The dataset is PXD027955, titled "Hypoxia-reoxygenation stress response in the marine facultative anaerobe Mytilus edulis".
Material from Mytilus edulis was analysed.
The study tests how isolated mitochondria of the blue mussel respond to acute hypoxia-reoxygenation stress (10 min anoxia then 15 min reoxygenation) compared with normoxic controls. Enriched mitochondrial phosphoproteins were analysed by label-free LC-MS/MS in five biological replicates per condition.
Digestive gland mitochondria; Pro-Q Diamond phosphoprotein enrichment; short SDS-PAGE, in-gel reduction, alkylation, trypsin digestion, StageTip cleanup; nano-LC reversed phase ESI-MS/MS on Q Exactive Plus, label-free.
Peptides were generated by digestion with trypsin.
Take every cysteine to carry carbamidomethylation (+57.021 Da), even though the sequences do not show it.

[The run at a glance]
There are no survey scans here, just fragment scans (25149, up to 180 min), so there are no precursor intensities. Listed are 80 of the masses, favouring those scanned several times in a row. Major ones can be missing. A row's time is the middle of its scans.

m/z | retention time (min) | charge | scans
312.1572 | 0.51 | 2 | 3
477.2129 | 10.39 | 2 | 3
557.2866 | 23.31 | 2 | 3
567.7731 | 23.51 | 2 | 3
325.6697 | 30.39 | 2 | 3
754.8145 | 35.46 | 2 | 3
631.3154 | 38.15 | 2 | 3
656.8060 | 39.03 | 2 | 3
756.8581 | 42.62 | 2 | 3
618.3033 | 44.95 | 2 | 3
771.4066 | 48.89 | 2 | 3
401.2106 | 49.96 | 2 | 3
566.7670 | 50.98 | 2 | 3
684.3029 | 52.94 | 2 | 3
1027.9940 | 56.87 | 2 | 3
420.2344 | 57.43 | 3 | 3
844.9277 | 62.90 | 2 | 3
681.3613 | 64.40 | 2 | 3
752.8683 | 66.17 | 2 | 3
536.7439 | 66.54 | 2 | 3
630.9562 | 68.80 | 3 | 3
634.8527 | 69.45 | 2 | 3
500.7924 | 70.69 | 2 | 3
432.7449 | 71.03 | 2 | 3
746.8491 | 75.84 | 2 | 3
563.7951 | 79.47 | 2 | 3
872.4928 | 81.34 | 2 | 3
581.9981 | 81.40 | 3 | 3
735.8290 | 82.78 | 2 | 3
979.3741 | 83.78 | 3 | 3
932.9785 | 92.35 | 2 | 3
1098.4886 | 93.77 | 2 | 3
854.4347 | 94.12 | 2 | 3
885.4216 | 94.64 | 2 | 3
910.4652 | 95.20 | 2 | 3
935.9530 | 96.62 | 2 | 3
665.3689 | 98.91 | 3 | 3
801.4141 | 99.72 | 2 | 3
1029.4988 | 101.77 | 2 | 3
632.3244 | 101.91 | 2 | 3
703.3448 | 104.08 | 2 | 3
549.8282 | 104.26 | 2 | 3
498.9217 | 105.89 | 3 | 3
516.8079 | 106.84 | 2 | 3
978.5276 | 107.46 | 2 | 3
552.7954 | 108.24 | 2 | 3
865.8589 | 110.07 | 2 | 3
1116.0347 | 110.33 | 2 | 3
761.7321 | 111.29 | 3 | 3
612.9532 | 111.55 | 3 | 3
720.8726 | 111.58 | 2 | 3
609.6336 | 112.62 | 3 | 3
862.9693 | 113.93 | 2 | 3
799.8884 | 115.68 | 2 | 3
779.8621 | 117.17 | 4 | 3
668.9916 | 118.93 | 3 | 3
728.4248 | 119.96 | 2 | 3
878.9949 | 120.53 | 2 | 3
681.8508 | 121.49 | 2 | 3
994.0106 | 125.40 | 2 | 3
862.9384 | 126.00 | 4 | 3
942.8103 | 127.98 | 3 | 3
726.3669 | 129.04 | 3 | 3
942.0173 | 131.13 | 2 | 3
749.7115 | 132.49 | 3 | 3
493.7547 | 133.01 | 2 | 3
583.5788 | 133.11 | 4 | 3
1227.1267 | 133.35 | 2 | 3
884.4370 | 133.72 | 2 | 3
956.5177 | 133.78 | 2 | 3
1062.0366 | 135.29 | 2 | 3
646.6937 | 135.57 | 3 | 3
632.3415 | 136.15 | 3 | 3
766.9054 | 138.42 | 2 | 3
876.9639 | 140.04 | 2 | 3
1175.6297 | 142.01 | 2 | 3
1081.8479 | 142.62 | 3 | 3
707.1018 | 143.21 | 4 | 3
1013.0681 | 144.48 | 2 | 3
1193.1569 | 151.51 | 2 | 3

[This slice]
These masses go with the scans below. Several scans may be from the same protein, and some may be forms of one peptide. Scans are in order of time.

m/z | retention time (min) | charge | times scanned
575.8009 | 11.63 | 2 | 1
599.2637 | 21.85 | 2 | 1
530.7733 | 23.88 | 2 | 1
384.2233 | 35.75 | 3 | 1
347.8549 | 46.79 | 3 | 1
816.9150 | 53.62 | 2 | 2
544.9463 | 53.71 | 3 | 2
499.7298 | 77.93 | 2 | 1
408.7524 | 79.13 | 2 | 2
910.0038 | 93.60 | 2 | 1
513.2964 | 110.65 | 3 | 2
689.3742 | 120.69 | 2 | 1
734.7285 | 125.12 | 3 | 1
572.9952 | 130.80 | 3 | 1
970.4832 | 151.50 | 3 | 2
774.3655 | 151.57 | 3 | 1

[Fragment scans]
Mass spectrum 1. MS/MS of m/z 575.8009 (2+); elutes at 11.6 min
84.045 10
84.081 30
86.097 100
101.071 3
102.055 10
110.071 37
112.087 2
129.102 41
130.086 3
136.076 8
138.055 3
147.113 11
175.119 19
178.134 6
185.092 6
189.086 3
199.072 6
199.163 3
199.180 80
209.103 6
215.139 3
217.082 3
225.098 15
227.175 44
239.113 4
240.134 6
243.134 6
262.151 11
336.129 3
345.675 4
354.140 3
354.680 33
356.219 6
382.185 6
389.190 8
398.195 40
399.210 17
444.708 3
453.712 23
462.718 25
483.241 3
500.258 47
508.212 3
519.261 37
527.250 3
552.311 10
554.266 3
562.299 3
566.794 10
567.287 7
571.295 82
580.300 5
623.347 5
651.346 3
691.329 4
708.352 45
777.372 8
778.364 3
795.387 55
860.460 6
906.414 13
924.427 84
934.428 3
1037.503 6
Likeliest peptide: LLESHATHSR
Match probability: 0.99
Peak identities: 86.097 [imm. L/I], 924.427 [y8], 571.295 [y5], 199.180 [a2], 795.387 [y7], 500.258 [y4], 708.352 [y6], 227.175 [b2], 398.195 [y7(2+)], 519.261 [y9(2+)], 110.071 [imm. H], 354.680 [y6(2+)], 462.718 [y8(2+)], 453.712 [y8-H2O(2+)], 175.119 [y1], 399.210 [y3], 225.098 [internal SH], 906.414 [y8-H2O], 262.151 [y2], 566.794 [p-H2O(2+)], 84.045 [imm. E-H2O], 102.055 [imm. E], 777.372 [y7-H2O], 389.190 [y7-H2O(2+)], 567.287 [p-NH3(2+)], 1037.503 [y9], 209.103 [internal HA], 356.219 [b3], 382.185 [y3-NH3], 199.072 [internal ES-H2O], 243.134 [internal LE], 623.347 [a6], 345.675 [y6-H2O(2+)], 239.113 [internal TH], 691.329 [y6-NH3], 354.140 [internal ESH], 554.266 [y5-NH3], 562.299 [b5-H2O], 778.364 [y7-NH3], 215.139 [internal LE-CO], 651.346 [b6], 217.082 [internal ES], 336.129 [internal ESH-H2O], 189.086 [internal ES-CO], 112.087 [imm. R-NH3]

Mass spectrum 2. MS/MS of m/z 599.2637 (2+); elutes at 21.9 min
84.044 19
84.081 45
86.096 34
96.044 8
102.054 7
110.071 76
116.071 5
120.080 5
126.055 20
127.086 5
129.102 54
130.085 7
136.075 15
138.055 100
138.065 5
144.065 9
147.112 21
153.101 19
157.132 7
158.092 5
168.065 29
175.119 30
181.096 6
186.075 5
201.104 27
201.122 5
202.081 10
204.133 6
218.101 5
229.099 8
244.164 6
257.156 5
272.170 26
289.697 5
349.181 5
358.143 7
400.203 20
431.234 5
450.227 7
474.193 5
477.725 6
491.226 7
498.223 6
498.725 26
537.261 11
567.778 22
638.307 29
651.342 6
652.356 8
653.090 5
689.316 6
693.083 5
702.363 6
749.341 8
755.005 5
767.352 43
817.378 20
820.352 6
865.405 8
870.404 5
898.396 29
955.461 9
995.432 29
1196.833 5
Likeliest peptide: SNPMETSTSSR selected as M+1
Match probability: 0.99
Peak identities: 767.352 [y7], 175.119 [y1], 898.396 [y8], 995.432 [y9], 638.307 [y6], 498.725 [y9(2+) iso1], 84.044 [imm. E-H2O], 537.261 [y5], 202.081 [b2], 749.341 [y7-H2O], 358.143 [internal PME], 102.054 [imm. E], 450.227 [y4], 498.223 [y9(2+)], 349.181 [y3], 158.092 [y1-NH3]

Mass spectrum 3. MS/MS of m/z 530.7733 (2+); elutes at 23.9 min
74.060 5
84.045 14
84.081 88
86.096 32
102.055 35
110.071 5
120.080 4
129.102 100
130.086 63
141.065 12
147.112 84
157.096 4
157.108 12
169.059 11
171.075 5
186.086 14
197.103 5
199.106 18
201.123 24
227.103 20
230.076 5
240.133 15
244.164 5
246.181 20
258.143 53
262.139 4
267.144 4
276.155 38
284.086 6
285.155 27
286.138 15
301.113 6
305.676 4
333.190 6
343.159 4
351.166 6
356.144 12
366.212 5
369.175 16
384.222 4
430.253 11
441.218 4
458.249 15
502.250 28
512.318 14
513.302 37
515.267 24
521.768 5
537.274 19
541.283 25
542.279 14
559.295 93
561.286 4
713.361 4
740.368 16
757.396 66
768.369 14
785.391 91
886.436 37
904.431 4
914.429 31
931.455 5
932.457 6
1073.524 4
Likeliest peptide: RGPFTPEEK
Match probability: 0.98
Peak identities: 129.102 [y1-H2O], 559.295 [b5], 785.391 [b7], 84.081 [imm. K-NH3], 147.112 [y1], 757.396 [a7], 130.086 [y1-NH3], 258.143 [y2-H2O], 276.155 [y2], 886.436 [y8-H2O], 102.055 [imm. E], 914.429 [b8], 502.250 [y4], 541.283 [b5-H2O], 227.103 [internal PE], 199.106 [internal TP], 458.249 [b4], 84.045 [imm. E-H2O], 768.369 [b7-NH3], 356.144 [internal PEE], 430.253 [a4], 521.768 [p-H2O(2+)], 197.103 [b2-NH3], 74.060 [imm. T], 904.431 [y8], 441.218 [b4-NH3], 120.080 [imm. F]

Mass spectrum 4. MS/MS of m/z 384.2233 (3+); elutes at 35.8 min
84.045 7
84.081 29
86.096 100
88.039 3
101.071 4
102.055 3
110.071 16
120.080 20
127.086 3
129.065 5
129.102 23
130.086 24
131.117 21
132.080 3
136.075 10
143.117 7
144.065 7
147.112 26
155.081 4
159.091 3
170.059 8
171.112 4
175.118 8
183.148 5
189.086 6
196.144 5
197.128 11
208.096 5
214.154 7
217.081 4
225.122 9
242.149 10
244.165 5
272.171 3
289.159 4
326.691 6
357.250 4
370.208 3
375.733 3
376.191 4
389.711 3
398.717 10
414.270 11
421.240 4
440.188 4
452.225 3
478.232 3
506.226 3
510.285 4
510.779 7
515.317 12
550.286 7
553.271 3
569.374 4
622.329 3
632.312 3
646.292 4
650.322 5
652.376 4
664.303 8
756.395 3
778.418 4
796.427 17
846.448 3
Likeliest peptide: LQIGSHTGPIK
Match probability: 0.99
Peak identities: 86.096 [imm. L/I], 84.081 [imm. K-NH3], 147.112 [y1], 130.086 [y1-NH3], 129.102 [y1-H2O], 796.427 [y8], 110.071 [imm. H], 515.317 [y5], 414.270 [y4], 242.149 [b2], 398.717 [y8(2+)], 225.122 [b2-NH3], 214.154 [a2], 84.045 [imm. Q-NH3], 510.779 [y10-NH3(2+)], 143.117 [internal IG-CO], 326.691 [y6(2+)], 652.376 [y6], 778.418 [y8-H2O], 155.081 [internal GP], 510.285 [y10-H2O(2+)], 357.250 [y3], 101.071 [imm. Q], 171.112 [internal IG], 127.086 [internal GP-CO], 370.208 [y7(2+)], 389.711 [y8-H2O(2+)]

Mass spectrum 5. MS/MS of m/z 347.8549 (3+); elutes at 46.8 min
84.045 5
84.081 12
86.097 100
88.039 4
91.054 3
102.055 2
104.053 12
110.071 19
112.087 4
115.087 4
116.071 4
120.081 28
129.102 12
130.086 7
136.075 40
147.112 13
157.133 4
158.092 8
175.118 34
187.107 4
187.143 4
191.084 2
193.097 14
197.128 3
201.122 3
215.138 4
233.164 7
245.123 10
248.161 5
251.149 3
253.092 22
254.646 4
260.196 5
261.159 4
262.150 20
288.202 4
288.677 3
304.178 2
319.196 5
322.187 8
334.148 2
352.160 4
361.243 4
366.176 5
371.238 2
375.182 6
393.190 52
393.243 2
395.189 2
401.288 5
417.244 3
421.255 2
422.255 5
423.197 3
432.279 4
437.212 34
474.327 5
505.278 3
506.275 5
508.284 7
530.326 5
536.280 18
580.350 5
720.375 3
Likeliest peptide: ALHDVIMSR
Match probability: 0.99
Peak identities: 86.097 [imm. L/I], 393.190 [y3], 437.212 [b4], 175.118 [y1], 253.092 [internal HD], 262.150 [y2], 110.071 [imm. H], 536.280 [b5], 104.053 [imm. M], 245.123 [y2-NH3], 158.092 [y1-NH3], 322.187 [b3], 508.284 [a5], 375.182 [y3-H2O], 506.275 [y4], 366.176 [internal LHD], 88.039 [imm. D], 157.133 [a2], 112.087 [imm. R-NH3], 352.160 [internal HDV], 251.149 [internal LH], 720.375 [y6], 304.178 [b3-H2O]

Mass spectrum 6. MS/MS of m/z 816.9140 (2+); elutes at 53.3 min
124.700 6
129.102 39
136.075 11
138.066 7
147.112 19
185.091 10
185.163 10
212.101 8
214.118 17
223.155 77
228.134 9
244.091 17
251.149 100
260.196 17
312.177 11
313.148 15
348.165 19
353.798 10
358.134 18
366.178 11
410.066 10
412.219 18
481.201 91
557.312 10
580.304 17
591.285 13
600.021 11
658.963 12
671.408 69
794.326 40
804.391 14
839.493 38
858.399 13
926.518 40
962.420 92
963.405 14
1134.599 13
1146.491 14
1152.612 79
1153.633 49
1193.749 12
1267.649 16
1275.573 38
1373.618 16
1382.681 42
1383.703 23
Likeliest peptide: HLDDPESPAPSQVIK
Match probability: 0.99
Peak identities: 251.149 [b2], 962.420 [b9], 481.201 [b4], 1152.612 [y11], 223.155 [a2], 671.408 [y6], 1382.681 [y13], 926.518 [y9], 794.326 [b7], 129.102 [y1-H2O], 839.493 [y8], 348.165 [b3-H2O], 147.112 [y1], 412.219 [internal PSQV], 260.196 [y2], 580.304 [internal PAPSQV], 1267.649 [y12], 1373.618 [b13], 313.148 [internal PSQ], 1146.491 [b11], 1134.599 [y11-H2O], 366.178 [b3], 185.091 [internal SP], 228.134 [internal QV]

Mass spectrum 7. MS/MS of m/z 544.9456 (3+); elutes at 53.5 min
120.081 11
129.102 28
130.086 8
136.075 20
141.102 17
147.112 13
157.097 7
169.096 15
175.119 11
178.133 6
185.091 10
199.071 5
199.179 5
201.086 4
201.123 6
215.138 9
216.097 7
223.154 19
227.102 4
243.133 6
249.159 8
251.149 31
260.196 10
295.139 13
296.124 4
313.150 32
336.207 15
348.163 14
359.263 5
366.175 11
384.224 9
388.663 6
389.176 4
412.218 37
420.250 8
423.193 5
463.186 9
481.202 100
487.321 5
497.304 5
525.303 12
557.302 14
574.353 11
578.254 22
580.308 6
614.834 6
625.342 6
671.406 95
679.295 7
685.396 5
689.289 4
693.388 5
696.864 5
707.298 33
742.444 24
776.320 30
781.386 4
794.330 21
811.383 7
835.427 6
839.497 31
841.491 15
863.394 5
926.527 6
The same neutral mass as scan 6, in a different charge state and at about the same time. The peaks in common include scan 6's b3, b4, b7, y1, y2, y6, y8 and y9.
Likeliest peptide: HLDDPESPAPSQVIK
Match probability: 0.99
Peak identities: 481.202 [b4], 671.406 [y6], 412.218 [internal PSQV], 707.298 [b6], 313.150 [internal PSQ], 251.149 [b2], 839.497 [y8], 776.320 [b7-H2O], 129.102 [y1-H2O], 742.444 [y7], 578.254 [b5], 794.330 [b7], 223.154 [a2], 141.102 [internal PA-CO], 336.207 [y6(2+)], 169.096 [internal PA], 348.163 [b3-H2O], 147.112 [y1], 295.139 [internal PSQ-H2O], 525.303 [internal PSQVI], 366.175 [b3], 574.353 [y5], 185.091 [internal SP], 260.196 [y2], 420.250 [y8(2+)], 130.086 [y1-NH3], 157.097 [internal SP-CO], 216.097 [internal SQ], 580.308 [internal PAPSQV], 388.663 [b7-H2O(2+)], 926.527 [y9], 487.321 [y4], 359.263 [y3], 689.289 [b6-H2O], 227.102 [internal PE]

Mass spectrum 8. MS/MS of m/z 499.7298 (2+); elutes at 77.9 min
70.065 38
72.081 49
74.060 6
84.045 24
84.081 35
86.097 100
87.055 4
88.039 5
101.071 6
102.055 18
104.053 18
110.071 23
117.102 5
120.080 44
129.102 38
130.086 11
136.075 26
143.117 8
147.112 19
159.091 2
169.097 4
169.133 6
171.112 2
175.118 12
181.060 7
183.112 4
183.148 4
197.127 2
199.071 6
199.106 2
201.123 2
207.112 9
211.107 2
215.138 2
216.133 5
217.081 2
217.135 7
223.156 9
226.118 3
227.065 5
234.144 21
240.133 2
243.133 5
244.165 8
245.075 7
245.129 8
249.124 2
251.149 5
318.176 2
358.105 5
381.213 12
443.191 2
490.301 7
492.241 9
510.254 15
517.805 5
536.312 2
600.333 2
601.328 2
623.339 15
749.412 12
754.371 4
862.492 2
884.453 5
Likeliest peptide: EDMLEFSK
Match probability: 0.99
Peak identities: 86.097 [imm. L/I], 120.080 [imm. F], 129.102 [y1-H2O], 84.081 [imm. K-NH3], 84.045 [imm. E-H2O], 234.144 [y2], 147.112 [y1], 104.053 [imm. M], 102.055 [a1], 510.254 [y4], 623.339 [y5], 381.213 [y3], 130.086 [y1-NH3], 492.241 [y4-H2O], 245.129 [internal ML], 217.135 [internal ML-CO], 245.075 [b2], 216.133 [y2-H2O], 88.039 [imm. D], 358.105 [b3-H2O], 227.065 [b2-H2O], 243.133 [internal LE], 754.371 [y6], 215.138 [internal LE-CO], 217.081 [a2]

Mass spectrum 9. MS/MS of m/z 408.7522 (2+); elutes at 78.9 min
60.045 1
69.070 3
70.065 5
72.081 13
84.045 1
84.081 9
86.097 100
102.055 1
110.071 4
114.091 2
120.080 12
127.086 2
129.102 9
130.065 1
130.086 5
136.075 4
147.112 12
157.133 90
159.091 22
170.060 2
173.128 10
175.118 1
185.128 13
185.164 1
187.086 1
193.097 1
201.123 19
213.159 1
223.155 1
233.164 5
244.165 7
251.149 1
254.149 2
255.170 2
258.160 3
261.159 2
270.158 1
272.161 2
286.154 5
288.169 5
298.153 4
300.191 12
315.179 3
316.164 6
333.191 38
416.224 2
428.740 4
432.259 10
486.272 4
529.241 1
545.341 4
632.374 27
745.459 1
Likeliest peptide: AISLVWK
Match probability: 0.75
Runners-up: ALSIVWK, 0.20
Peak identities (top candidate): 86.097 [imm. L/I], 157.133 [a2], 333.191 [y2], 632.374 [y5], 159.091 [imm. W], 201.123 [internal IS], 185.128 [b2], 72.081 [imm. V], 147.112 [y1], 300.191 [internal SLV], 432.259 [y3], 173.128 [internal IS-CO], 84.081 [imm. K-NH3], 129.102 [y1-H2O], 244.165 [a3], 316.164 [y2-NH3], 286.154 [internal VW], 130.086 [y1-NH3], 486.272 [internal SLVW], 545.341 [y4], 315.179 [y2-H2O], 258.160 [internal VW-CO], 254.149 [b3-H2O], 272.161 [b3], 213.159 [internal LV], 185.164 [internal LV-CO], 745.459 [y6], 60.045 [imm. S]

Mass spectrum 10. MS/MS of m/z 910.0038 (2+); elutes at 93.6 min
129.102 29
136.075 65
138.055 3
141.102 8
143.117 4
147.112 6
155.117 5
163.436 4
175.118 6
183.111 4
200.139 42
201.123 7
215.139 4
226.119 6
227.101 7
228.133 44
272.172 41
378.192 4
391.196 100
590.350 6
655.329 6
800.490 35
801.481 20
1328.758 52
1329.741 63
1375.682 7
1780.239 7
Likeliest peptide: NLYVPASATTPILVGSSK selected as M+1
Match probability: 0.90
Peak identities: 391.196 [b3], 136.075 [imm. Y], 228.133 [b2], 200.139 [a2], 800.490 [y8], 129.102 [y1-H2O], 147.112 [y1], 590.350 [y6], 378.192 [y4]

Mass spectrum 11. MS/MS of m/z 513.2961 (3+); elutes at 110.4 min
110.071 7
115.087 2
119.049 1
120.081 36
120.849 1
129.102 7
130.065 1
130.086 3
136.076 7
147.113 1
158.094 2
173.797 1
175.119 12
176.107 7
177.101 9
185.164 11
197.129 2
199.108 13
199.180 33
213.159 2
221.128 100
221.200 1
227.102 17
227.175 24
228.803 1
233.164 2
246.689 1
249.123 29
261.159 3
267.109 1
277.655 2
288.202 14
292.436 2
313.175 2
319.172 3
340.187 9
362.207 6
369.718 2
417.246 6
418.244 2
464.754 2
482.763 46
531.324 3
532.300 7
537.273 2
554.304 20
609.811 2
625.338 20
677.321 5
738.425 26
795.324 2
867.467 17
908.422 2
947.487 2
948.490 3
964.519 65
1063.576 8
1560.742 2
Likeliest peptide: TFLIVPELAHELR
Match probability: 0.99
Peak identities: 221.128 [a2], 964.519 [y8], 482.763 [y8(2+)], 120.081 [imm. F], 199.180 [internal LI-CO], 249.123 [b2], 738.425 [y6], 227.175 [internal LI], 625.338 [y5], 554.304 [y4], 227.102 [internal PE], 867.467 [y7], 288.202 [y2], 199.108 [internal PE-CO], 175.119 [y1], 185.164 [internal IV-CO], 340.187 [internal PEL], 110.071 [imm. H], 532.300 [y9(2+)], 417.246 [y3], 362.207 [b3], 677.321 [internal PELAHE], 261.159 [internal FL], 233.164 [internal FL-CO], 158.094 [y1-NH3], 197.129 [internal VP], 537.273 [y4-NH3], 947.487 [y8-NH3], 313.175 [y5(2+)], 213.159 [internal IV], 369.718 [y6(2+)], 277.655 [y4(2+)], 267.109 [internal HE]

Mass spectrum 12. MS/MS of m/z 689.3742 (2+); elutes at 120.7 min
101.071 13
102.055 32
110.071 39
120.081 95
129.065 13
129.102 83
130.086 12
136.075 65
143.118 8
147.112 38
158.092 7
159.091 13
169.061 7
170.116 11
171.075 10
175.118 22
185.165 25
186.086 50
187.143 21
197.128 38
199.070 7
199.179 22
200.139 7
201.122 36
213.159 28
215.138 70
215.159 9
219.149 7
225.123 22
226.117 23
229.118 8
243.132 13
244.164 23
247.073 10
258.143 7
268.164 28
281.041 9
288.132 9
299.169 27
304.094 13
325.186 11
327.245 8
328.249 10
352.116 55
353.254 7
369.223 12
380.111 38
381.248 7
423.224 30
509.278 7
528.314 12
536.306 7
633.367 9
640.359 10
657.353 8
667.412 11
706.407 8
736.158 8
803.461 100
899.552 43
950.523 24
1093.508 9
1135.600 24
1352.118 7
Likeliest peptide: EIGQFPGLIFEK
Match probability: 0.99
Peak identities: 803.461 [y7], 120.081 [imm. F], 129.102 [y1-H2O], 215.138 [a2], 147.112 [y1], 102.055 [a1], 423.224 [y3], 268.164 [internal PGL], 299.169 [internal IGQ], 1135.600 [y10], 950.523 [y8], 225.123 [b2-H2O], 101.071 [imm. Q], 243.132 [b2], 130.086 [y1-NH3], 528.314 [internal PGLIF], 706.407 [y6], 657.353 [internal PGLIFE], 381.248 [internal PGLI], 536.306 [y4], 258.143 [y2-H2O]

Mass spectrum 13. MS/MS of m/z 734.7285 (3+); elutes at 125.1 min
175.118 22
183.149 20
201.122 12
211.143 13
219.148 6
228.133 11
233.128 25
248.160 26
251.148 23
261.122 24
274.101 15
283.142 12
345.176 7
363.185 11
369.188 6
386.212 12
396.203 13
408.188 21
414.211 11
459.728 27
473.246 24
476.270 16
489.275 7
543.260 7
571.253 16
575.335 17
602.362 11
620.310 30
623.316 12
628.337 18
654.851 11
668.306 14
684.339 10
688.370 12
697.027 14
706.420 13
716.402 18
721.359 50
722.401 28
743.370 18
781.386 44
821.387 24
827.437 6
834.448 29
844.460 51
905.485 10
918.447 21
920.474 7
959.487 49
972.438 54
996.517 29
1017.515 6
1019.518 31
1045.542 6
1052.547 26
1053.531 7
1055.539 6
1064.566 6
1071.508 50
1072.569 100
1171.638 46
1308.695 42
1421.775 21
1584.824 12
Likeliest peptide: IPPYFYLHVLDQNLNVTR
Match probability: 0.99
Peak identities: 1072.569 [y9], 844.460 [y7], 959.487 [y8], 1171.638 [y10], 781.386 [b6], 1308.695 [y11], 996.517 [y16(2+)], 175.118 [y1], 408.188 [internal PYF], 1421.775 [y12], 183.149 [a2], 716.402 [y6], 571.253 [internal PYFY], 668.306 [internal PPYFY], 697.027 [y17(3+)], 211.143 [b2], 414.211 [internal YLH], 602.362 [y5], 654.851 [y11(2+)], 684.339 [internal PYFYL], 489.275 [y4], 1055.539 [y9-NH3], 827.437 [y7-NH3]

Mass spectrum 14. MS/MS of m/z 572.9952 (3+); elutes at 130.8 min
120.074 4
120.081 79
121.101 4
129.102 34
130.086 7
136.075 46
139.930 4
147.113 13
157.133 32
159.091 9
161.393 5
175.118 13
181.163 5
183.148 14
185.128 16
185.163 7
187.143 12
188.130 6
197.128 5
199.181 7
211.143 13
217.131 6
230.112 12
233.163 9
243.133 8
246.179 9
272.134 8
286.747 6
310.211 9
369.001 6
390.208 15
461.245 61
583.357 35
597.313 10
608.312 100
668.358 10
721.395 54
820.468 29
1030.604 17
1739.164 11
Likeliest peptide: none found

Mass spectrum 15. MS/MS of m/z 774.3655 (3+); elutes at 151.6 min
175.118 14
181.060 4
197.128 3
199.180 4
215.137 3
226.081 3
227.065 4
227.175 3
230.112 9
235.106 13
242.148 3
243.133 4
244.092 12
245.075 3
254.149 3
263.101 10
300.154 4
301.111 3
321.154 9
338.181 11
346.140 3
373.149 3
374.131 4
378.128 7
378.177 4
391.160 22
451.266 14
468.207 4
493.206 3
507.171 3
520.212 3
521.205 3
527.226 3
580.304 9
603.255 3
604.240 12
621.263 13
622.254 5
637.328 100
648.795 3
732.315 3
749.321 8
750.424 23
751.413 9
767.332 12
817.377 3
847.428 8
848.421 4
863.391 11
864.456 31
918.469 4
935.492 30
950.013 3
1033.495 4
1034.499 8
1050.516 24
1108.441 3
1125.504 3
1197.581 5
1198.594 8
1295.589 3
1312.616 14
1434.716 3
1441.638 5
Likeliest peptide: QDFFTQLEDFDANIGEIYR
Match probability: 0.99
Peak identities: 637.328 [y5], 864.456 [y7], 935.492 [y8], 1050.516 [y9], 391.160 [b3], 451.266 [y3], 1312.616 [y11], 175.118 [y1], 235.106 [internal DF-CO], 621.263 [b5-H2O], 767.332 [b6], 244.092 [b2], 863.391 [b7-NH3], 338.181 [y2], 263.101 [internal DF], 321.154 [y2-NH3], 230.112 [internal TQ], 580.304 [y4], 749.321 [b6-H2O], 847.428 [y7-NH3], 378.128 [internal DFD], 1197.581 [y10], 622.254 [b5-NH3], 1441.638 [y12], 300.154 [internal IGE], 1033.495 [y9-NH3], 918.469 [y8-NH3], 227.065 [b2-NH3], 374.131 [b3-NH3], 243.133 [internal LE], 245.075 [internal ED], 1295.589 [y11-NH3], 521.205 [b4-NH3], 226.081 [b2-H2O], 215.137 [internal LE-CO], 373.149 [b3-H2O], 507.171 [internal EDFD], 242.148 [internal QL], 520.212 [b4-H2O], 301.111 [internal DAN]

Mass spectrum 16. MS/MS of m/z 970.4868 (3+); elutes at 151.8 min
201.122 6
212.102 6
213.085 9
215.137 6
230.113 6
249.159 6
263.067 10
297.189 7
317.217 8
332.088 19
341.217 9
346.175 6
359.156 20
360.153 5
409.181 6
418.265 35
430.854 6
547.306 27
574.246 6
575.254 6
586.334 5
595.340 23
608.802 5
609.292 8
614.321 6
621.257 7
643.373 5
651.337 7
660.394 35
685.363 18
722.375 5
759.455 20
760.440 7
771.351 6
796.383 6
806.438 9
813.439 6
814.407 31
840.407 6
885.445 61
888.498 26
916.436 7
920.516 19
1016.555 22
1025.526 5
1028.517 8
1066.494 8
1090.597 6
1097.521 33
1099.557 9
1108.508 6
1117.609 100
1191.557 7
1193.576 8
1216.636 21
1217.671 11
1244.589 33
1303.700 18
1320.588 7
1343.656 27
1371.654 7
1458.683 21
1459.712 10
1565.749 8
Likeliest peptide: unassigned

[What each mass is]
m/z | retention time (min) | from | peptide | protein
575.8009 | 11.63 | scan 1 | LLESHATHSR | Sodium/hydrogen exchanger (A0A8S3U0U7)
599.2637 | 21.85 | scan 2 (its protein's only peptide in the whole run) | SNPMETSTSSR selected as M+1 | BTB domain-containing protein (A0A8S3VSS4) (rests on one peptide)
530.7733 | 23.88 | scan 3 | RGPFTPEEK | Succinate dehydrogenase [ubiquinone] cytochrome b small subunit (A0A8S3UMG8)
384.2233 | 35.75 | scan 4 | LQIGSHTGPIK | E3.1.3.5 (A0A8S3T186)
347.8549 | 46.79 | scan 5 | ALHDVIMSR | RING-type E3 ubiquitin transferase (A0A8S3Q8S7)
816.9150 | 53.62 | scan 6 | HLDDPESPAPSQVIK | Paraoxonase (A0A8S3THD7)
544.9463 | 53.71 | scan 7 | HLDDPESPAPSQVIK | Paraoxonase (A0A8S3THD7)
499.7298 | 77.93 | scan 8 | EDMLEFSK | RING-type E3 ubiquitin transferase (A0A8S3Q8S7)
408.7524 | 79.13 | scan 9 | AISLVWK (I or L uncertain) | Succinate dehydrogenase [ubiquinone] cytochrome b small subunit (A0A8S3UMG8)
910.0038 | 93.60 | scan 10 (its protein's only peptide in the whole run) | NLYVPASATTPILVGSSK selected as M+1 | phosphatidylinositol-3,5-bisphosphate 3-phosphatase (A0A8S3TYJ7) (rests on one peptide)
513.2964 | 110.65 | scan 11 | TFLIVPELAHELR | E3.1.3.5 (A0A8S3T186)
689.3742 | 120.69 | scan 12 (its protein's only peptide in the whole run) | EIGQFPGLIFEK | BTB domain-containing protein (A0A8S3VSS4) (rests on one peptide)
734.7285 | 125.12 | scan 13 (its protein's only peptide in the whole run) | IPPYFYLHVLDQNLNVTR | MVP (A0A8S3PVS6) (rests on one peptide)
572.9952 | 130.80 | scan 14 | unlabelled | -
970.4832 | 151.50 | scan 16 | unlabelled | -
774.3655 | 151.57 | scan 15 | QDFFTQLEDFDANIGEIYR | E3.1.3.5 (A0A8S3T186)

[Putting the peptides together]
- Scans 2 and 12: 2 peptides of BTB domain-containing protein (MEDL_69109, A0A8S3VSS4). These scans cover residues 344-354 and 537-548 of its 549 residues.
- Scans 3 and 9: 2 peptides of Succinate dehydrogenase [ubiquinone] cytochrome b small subunit (MEDL_55971, A0A8S3UMG8). These scans cover residues 55-63 and 159-165 of its 166 residues.
- Scans 4, 11 and 15: 3 peptides of E3.1.3.5 (MEDL_37563, A0A8S3T186). These scans cover residues 284-294, 340-352 and 358-376 of its 513 residues.
- Scans 5 and 8: 2 peptides of RING-type E3 ubiquitin transferase (MEDL_7180, A0A8S3Q8S7). These scans cover residues 257-265 and 295-302 of its 579 residues.